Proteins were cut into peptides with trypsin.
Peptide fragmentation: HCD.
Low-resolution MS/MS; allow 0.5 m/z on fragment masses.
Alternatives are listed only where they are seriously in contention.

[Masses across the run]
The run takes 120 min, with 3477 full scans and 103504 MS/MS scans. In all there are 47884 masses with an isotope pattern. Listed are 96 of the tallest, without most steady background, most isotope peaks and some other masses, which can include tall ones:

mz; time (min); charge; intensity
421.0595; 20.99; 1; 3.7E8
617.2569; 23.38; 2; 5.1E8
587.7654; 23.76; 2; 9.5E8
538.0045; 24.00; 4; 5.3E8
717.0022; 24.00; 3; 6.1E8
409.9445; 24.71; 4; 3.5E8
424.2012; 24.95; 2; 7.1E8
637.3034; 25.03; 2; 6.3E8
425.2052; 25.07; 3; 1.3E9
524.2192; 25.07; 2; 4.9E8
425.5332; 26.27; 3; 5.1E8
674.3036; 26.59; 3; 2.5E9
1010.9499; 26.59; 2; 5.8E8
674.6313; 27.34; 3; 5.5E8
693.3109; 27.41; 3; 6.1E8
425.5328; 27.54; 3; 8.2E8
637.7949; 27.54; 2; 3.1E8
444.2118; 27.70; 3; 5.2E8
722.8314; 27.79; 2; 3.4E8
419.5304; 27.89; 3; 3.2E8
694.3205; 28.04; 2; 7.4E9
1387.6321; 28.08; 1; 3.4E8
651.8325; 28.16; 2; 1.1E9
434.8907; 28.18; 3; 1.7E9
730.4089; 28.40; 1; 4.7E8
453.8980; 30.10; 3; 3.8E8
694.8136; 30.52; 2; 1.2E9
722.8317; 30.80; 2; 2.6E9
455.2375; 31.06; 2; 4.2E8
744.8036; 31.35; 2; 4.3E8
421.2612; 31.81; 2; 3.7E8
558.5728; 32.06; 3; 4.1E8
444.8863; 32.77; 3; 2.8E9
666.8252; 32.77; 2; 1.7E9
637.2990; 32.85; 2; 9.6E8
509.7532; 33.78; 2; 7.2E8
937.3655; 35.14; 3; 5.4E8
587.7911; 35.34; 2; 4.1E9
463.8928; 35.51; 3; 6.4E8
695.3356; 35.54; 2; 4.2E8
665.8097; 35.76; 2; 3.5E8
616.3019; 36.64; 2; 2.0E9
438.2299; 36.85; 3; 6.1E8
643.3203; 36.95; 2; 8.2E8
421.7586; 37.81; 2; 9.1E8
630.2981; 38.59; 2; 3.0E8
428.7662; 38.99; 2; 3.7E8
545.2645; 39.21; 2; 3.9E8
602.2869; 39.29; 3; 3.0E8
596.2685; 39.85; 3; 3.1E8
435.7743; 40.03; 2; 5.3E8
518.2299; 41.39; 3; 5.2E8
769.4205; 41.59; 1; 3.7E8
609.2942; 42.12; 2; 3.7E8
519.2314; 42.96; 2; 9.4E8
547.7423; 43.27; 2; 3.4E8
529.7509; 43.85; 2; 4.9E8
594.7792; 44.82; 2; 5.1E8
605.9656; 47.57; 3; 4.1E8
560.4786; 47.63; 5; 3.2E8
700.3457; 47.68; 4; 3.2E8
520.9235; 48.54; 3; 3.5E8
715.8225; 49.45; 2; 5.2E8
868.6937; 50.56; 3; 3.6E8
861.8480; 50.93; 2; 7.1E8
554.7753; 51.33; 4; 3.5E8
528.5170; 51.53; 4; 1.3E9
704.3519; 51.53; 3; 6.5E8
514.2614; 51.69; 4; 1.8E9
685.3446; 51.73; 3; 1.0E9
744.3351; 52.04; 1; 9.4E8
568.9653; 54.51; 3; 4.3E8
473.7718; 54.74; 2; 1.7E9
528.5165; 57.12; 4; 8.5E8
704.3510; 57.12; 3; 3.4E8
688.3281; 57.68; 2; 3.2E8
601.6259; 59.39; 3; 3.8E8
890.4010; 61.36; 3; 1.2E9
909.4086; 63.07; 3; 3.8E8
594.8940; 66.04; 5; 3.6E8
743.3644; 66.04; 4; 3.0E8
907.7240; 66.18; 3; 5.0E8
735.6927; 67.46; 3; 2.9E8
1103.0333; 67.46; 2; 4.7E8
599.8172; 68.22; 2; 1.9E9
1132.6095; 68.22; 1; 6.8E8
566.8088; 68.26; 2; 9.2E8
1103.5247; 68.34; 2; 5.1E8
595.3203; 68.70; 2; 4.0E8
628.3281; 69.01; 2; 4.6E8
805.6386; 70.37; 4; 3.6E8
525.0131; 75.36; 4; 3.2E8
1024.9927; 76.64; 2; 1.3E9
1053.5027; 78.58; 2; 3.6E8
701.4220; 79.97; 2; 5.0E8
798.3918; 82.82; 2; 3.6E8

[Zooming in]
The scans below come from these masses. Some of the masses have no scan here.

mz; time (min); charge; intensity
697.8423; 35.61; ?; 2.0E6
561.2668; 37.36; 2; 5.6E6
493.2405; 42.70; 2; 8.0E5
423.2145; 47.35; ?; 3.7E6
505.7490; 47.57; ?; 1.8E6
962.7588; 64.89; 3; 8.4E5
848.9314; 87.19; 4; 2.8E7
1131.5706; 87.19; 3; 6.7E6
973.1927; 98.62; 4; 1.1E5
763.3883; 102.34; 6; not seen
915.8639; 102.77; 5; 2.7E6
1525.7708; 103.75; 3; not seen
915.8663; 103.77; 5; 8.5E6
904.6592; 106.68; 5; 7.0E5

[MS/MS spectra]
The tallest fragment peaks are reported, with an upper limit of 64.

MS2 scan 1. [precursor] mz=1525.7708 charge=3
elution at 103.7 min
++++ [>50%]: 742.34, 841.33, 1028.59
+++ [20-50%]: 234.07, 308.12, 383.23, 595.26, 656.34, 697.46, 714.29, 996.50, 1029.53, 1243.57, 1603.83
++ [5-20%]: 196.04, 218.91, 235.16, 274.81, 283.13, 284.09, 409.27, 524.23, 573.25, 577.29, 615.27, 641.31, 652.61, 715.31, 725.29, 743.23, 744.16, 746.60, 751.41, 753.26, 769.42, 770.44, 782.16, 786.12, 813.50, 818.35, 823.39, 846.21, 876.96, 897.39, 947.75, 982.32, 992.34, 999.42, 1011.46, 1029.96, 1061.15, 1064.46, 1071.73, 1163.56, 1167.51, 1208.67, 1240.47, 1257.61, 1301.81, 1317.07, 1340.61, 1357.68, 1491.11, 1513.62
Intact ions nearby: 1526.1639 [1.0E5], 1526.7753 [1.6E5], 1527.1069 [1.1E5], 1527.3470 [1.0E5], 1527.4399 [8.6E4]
Top candidate: [+57.0215]-LHTDAFVPGQPFELQFLVLENEYQVFVNSKPIC[+57.0215]QFAHR
How sure: 0.30
Competing matches: LH[+57.0215]TDAFVPGQPFELQFLVLENEYQVFVNSKPIC[+57.0215]QFAHR (prob. 0.10); none of these (prob. 0.60)
Interpreted peaks under the best match:
383.23 y3
818.35 y6
1028.59 y8
1243.57 y10
1357.68 y11
1603.83 y13
308.12 b2
409.27 b3
524.23 b4
595.26 b5
742.34 b6
841.33 b7
999.42 b17^2+
641.31 y5-17
1011.46 y8-17
1340.61 y11-17
577.29 b5-18
823.39 b7-18
743.23 b6 isotope
1029.53 y8 isotope

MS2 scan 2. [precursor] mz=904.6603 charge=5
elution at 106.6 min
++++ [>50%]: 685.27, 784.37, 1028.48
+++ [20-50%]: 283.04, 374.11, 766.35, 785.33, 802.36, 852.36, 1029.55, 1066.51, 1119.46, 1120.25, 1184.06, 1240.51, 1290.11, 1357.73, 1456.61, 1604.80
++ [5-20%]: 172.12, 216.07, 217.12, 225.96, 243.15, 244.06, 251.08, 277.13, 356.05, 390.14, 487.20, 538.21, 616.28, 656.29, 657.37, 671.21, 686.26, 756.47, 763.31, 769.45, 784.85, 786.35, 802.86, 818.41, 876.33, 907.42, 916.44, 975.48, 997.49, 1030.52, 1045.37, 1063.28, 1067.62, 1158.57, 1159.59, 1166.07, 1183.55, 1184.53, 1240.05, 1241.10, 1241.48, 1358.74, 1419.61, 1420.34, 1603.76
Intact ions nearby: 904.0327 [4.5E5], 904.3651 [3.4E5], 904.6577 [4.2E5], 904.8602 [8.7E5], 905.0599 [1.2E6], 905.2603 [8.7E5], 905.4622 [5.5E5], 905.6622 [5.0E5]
Top candidate: LHTDAFVPGQPFELQFLVLENEYQVFVNSKPIC[+57.0215]QFAHR picked at isotope +1
How sure: 0.80
Competing matches: LHTDAFVPGQPFELQFLVLEN[+0.9840]EYQVFVNSKPIC[+57.0215]QFAHR (prob. 0.05); none of these (prob. 0.15)
Interpreted peaks under the best match:
818.41 y6
1028.48 y8
1357.73 y11
1456.61 y12
1603.76 y13
802.36 y13^2+
997.49 y16^2+
1184.06 y19^2+
1240.51 y20^2+
1290.11 y21^2+
1419.61 y23^2+
1604.80 y26^2+
251.08 b2
538.21 b5
685.27 b6
784.37 b7
1066.51 b10
656.29 b12^2+
766.35 b7-18
1119.46 y27^3+ or y18^2+
686.26 b6 isotope
1029.55 y8 isotope
1067.62 b10 isotope
1358.74 y11 isotope

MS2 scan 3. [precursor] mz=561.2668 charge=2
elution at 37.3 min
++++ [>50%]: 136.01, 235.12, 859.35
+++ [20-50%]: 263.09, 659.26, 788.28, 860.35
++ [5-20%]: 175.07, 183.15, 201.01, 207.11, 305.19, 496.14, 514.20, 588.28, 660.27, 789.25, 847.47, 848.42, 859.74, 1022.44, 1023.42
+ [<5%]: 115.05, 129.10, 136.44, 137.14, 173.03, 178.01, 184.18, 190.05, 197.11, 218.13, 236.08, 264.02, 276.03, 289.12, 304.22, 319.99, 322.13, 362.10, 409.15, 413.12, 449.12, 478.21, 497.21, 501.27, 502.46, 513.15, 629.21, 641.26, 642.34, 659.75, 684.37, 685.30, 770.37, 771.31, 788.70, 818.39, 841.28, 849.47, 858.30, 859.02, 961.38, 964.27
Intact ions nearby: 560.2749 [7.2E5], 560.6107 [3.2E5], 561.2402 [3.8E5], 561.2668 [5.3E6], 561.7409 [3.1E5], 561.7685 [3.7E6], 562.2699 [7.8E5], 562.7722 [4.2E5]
Top candidate: VYAEYSSFR
How sure: 0.99
Competing matches: none
Interpreted peaks:
175.07 y1
322.13 y2
409.15 y3
496.14 y4
659.26 y5
788.28 y6
859.35 y7
1022.44 y8
263.09 b2
304.22 y2-18
305.19 y2-17
478.21 y4-18
641.26 y5-18
642.34 y5-17
770.37 y6-18
771.31 y6-17
841.28 y7-18
235.12 a2
685.30 a6
136.01 Imm-Y
497.21 y4 isotope
1023.42 y8 isotope

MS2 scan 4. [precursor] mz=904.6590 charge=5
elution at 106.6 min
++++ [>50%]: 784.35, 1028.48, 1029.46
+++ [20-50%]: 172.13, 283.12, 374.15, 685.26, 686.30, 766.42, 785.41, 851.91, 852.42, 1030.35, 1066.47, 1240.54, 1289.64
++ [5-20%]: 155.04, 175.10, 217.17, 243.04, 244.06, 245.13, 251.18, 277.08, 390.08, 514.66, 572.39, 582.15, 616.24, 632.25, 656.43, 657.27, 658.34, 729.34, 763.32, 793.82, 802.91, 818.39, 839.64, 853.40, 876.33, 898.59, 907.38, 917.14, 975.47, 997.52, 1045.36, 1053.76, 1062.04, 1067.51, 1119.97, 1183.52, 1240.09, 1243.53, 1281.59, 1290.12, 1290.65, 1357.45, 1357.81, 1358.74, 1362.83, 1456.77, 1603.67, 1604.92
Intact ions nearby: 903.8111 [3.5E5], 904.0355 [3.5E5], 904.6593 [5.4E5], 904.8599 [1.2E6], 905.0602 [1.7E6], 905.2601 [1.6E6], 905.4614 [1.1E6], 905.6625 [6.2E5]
Top candidate: LHTDAFVPGQPFELQFLVLENEYQVFVNSKPIC[+57.0215]QFAHR picked at isotope +1
How sure: 0.70
Competing matches: LHTDAFVPGQ[+0.9840]PFELQFLVLENEYQVFVNSKPIC[+57.0215]QFAHR (prob. 0.05); none of these (prob. 0.25)
Interpreted peaks under the best match:
175.10 y1
658.34 y5
818.39 y6
1028.48 y8
514.66 y8^2+
1243.53 y10
1456.77 y12
1603.67 y13
851.91 y14^2+
997.52 y16^2+
1062.04 y17^2+
1183.52 y19^2+
1240.54 y20^2+
1289.64 y21^2+
251.18 b2
685.26 b6
784.35 b7
1066.47 b10
582.15 b11^2+
766.42 b7-18
657.27 a6
686.30 b6 isotope
785.41 b7 isotope
1029.46 y8 isotope
1067.51 b10 isotope

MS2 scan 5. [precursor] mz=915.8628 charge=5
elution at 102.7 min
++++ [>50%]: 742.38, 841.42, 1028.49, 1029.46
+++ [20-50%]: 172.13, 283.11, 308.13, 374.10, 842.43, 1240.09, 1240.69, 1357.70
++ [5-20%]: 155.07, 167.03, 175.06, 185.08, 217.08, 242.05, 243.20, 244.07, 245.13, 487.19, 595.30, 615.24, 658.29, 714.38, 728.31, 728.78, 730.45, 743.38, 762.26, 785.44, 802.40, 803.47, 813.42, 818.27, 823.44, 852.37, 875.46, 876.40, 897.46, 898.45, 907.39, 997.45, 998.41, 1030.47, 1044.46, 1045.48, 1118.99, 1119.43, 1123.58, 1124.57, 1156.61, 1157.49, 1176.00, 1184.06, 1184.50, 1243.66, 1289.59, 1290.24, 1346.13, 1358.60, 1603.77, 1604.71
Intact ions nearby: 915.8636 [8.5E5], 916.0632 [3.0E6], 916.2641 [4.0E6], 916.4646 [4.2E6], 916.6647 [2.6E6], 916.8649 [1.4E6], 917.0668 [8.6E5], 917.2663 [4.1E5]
Top candidate: LH[+57.0215]TDAFVPGQPFELQFLVLENEYQVFVNSKPIC[+57.0215]QFAHR
How sure: 0.40
Competing matches: [+57.0215]-LHTDAFVPGQPFELQFLVLENEYQVFVNSKPIC[+57.0215]QFAHR (prob. 0.30); none of these (prob. 0.30)
Interpreted peaks under the best match:
175.06 y1
658.29 y5
818.27 y6
1028.49 y8
1156.61 y9
1243.66 y10
1357.70 y11
728.78 y12^2+
1603.77 y13
802.40 y13^2+
997.45 y16^2+
1118.99 y18^2+
1184.06 y19^2+
1240.09 y20^2+
1289.59 y21^2+
1346.13 y22^2+
308.13 b2
155.07 b2^2+
595.30 b5
742.38 b6
841.42 b7
1123.58 b10
823.44 b7-18
714.38 a6
813.42 a7
743.38 b6 isotope
842.43 b7 isotope
1029.46 y8 isotope
1124.57 b10 isotope
1157.49 y9 isotope
1358.60 y11 isotope

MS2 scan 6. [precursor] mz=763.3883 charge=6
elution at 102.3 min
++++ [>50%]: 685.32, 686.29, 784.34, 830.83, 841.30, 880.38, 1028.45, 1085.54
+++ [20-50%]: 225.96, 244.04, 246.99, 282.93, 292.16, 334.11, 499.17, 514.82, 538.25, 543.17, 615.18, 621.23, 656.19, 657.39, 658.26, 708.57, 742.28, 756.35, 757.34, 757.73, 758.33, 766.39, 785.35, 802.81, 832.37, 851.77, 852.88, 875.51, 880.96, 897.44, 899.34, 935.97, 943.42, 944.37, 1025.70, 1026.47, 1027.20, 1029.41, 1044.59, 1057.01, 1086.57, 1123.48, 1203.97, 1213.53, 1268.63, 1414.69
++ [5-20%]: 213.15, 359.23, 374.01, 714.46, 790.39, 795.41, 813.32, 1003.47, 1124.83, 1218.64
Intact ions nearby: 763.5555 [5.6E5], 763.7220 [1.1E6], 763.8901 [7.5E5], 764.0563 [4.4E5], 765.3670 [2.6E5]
Top candidate: LHTDAFVPGQPFELQFLVLENEYQVFVNSKPIC[+57.0215]QFAH[+57.0215]R
How sure: 0.35
Competing matches: none of these (prob. 0.65)
Interpreted peaks:
875.51 y6
1085.54 y8
543.17 y8^2+
1213.53 y9
1414.69 y11
1268.63 y20^2+
538.25 b5
685.32 b6
784.34 b7
766.39 b7-18
334.11 b3-18 or b6-18^2+
785.35 b7 isotope
1086.57 y8 isotope

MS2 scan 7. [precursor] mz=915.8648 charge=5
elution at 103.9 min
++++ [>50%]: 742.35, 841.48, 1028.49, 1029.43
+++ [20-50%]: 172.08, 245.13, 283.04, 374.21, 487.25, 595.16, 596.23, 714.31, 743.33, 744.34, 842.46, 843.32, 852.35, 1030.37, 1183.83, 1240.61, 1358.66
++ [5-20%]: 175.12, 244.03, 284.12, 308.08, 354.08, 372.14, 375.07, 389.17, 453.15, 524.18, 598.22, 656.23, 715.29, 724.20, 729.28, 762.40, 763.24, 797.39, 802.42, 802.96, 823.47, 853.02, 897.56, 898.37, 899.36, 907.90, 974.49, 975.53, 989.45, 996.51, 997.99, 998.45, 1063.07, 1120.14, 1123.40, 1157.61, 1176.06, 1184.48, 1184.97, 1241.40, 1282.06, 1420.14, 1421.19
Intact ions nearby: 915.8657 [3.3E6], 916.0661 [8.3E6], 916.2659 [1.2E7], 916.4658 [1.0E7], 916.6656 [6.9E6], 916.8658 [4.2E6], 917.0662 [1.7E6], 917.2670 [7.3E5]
Top candidate: [+57.0215]-LHTDAFVPGQPFELQFLVLENEYQVFVNSKPIC[+57.0215]QFAHR
How sure: 0.35
Competing matches: LH[+57.0215]TDAFVPGQPFELQFLVLENEYQVFVNSKPIC[+57.0215]QFAHR (prob. 0.05); none of these (prob. 0.60)
Interpreted peaks under the best match:
175.12 y1
1028.49 y8
802.42 y13^2+
1183.83 y19^2+
1420.14 y23^2+
308.08 b2
524.18 b4
595.16 b5
742.35 b6
841.48 b7
1123.40 b10
823.47 b7-18
714.31 a6
743.33 b6 isotope
842.46 b7 isotope
1029.43 y8 isotope

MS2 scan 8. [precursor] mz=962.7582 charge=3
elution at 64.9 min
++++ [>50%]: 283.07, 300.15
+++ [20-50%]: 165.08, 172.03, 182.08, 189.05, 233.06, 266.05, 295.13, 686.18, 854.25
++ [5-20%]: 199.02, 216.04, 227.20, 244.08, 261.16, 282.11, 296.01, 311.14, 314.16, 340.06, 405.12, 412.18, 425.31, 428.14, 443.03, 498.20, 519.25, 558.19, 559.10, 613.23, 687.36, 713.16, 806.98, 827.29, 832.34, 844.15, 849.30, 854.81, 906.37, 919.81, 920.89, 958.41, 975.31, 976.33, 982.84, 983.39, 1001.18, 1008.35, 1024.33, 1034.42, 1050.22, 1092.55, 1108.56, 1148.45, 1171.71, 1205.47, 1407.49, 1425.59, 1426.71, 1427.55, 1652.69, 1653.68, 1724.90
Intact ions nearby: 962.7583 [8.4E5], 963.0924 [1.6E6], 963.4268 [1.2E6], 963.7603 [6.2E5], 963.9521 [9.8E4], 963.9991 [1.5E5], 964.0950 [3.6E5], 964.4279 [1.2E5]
Top candidate: NGQPESEDKYGTTTSQLDADGSYFLY
How sure: 0.90
Competing matches: none
Interpreted peaks:
182.08 y1
295.13 y2
172.03 b2
300.15 b3
613.23 b6
1148.45 b10
1205.47 b11
1407.49 b13
282.11 b3-18
283.07 b3-17
498.20 a5

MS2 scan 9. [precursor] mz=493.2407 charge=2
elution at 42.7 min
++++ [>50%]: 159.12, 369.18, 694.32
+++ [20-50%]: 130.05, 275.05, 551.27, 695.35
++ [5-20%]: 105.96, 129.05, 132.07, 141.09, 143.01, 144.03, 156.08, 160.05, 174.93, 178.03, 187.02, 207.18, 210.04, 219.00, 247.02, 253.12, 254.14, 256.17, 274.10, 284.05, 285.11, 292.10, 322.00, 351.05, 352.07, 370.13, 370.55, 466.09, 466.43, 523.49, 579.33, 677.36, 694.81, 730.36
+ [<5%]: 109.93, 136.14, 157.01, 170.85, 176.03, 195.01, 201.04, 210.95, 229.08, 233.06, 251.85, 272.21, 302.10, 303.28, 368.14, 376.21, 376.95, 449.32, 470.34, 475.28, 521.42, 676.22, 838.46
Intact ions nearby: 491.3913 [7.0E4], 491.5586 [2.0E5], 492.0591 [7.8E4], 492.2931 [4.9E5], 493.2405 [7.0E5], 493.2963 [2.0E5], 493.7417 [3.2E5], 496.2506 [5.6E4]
Top candidate: RPDPIDWS
How sure: 0.99
Competing matches: none
Interpreted peaks:
105.96 y1
292.10 y2
254.14 b2
369.18 b3
466.09 b4
579.33 b5
694.32 b6
274.10 y2-18
275.05 y2-17
352.07 b3-17
677.36 b6-17
129.05 a1
551.27 a5
159.12 Imm-W
370.13 b3 isotope

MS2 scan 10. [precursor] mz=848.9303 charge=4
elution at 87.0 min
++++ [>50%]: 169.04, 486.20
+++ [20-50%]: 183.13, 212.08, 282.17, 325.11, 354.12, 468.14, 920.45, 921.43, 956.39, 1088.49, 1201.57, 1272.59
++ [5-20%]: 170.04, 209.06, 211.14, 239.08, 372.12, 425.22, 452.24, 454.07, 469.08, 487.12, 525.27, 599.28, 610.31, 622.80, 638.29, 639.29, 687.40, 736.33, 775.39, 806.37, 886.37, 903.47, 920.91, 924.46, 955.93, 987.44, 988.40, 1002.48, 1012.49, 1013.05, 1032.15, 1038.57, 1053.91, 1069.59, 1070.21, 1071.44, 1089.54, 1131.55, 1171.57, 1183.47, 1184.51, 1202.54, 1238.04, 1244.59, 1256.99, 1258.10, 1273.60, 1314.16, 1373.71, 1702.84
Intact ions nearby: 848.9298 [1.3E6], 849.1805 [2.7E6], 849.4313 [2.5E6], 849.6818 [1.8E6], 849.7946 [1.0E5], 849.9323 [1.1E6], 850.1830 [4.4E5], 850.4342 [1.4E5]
Top candidate: APLPNLEALHQVEIELSEHALTTDTAIHTDN
How sure: 0.90
Competing matches: none
Interpreted peaks:
486.20 y4
599.28 y5
886.37 y8
987.44 y9
1088.49 y10
1201.57 y11
1272.59 y12
1238.04 y22^2+
169.04 b2
282.17 b3
806.37 b8
468.14 y4-18
1071.44 y10-17
1183.47 y11-18
1038.57 b10-18
1184.51 y11-17 or b11
487.12 y4 isotope
988.40 y9 isotope
1089.54 y10 isotope
1202.54 y11 isotope
1273.60 y12 isotope

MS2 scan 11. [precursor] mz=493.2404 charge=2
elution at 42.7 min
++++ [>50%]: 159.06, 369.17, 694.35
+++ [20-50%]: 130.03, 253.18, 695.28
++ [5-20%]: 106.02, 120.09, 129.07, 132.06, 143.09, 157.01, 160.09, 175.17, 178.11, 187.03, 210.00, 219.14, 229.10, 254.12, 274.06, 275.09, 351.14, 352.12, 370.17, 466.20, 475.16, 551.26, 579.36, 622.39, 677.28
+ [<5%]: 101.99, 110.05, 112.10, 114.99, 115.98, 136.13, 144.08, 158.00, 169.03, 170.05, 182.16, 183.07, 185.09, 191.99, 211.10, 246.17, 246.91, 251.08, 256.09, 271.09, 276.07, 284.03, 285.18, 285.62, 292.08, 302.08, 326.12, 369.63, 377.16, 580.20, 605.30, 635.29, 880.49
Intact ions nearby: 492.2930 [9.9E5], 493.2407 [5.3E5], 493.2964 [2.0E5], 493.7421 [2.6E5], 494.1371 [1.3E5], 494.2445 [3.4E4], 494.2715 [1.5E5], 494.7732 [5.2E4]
Same precursor as scan 9 and at about the same time. Shared peaks include that scan's b2, b3, b4, b5, b6, y1 and y2.
Top candidate: RPDPIDWS
How sure: 0.99
Competing matches: none
Interpreted peaks:
106.02 y1
292.08 y2
254.12 b2
369.17 b3
466.20 b4
579.36 b5
694.35 b6
880.49 b7
274.06 y2-18
275.09 y2-17
351.14 b3-18
352.12 b3-17
677.28 b6-17
129.07 a1
551.26 a5
159.06 Imm-W
580.20 b5 isotope
695.28 b6 isotope

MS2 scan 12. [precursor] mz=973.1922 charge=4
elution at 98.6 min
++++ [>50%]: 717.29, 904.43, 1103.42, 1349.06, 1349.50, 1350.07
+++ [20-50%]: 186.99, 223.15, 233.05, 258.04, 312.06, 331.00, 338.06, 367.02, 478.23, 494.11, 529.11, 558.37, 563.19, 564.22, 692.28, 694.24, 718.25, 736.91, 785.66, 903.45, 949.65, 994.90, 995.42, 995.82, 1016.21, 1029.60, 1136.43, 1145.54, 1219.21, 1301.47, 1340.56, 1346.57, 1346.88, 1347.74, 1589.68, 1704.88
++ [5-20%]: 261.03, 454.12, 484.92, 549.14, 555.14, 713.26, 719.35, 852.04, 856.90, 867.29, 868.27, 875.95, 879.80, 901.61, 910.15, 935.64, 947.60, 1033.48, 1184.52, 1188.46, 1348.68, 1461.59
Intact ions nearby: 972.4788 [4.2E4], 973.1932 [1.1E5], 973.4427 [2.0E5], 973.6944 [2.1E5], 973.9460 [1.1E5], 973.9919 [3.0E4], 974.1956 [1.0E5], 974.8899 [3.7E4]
Top candidate: YSNEDTLSVALPYFWDHFDKDGWSLWYSEYR
How sure: 0.99
Competing matches: none
Interpreted peaks:
338.06 y2
717.29 y5
903.45 y6
1016.21 y7
1103.42 y8
1346.57 y10
1461.59 y11
1589.68 y12
1704.88 y13
994.90 y15^2+
1145.54 y17^2+
1219.21 y18^2+
1349.50 y20^2+
494.11 b4
910.15 b8
1301.47 b22^2+
233.05 b2-18
692.28 b6-18
223.15 a2
718.25 y5 isotope

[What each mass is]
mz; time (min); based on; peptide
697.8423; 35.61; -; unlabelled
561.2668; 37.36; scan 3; VYAEYSSFR
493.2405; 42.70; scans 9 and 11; RPDPIDWS
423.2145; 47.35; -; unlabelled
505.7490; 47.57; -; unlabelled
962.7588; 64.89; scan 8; NGQPESEDKYGTTTSQLDADGSYFLY
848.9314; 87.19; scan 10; APLPNLEALHQVEIELSEHALTTDTAIHTDN
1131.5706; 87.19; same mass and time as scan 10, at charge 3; APLPNLEALHQVEIELSEHALTTDTAIHTDN
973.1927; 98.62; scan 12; YSNEDTLSVALPYFWDHFDKDGWSLWYSEYR
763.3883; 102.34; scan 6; LHTDAFVPGQPFELQFLVLENEYQVFVNSKPIC[+57.0215]QFAH[+57.0215]R (only a guess)
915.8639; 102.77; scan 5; LH[+57.0215]TDAFVPGQPFELQFLVLENEYQVFVNSKPIC[+57.0215]QFAHR (only a guess)
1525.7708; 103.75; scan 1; [+57.0215]-LHTDAFVPGQPFELQFLVLENEYQVFVNSKPIC[+57.0215]QFAHR (only a guess)
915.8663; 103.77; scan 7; [+57.0215]-LHTDAFVPGQPFELQFLVLENEYQVFVNSKPIC[+57.0215]QFAHR (only a guess)
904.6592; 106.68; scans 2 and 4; LHTDAFVPGQPFELQFLVLENEYQVFVNSKPIC[+57.0215]QFAHR picked at isotope +1 (uncertain)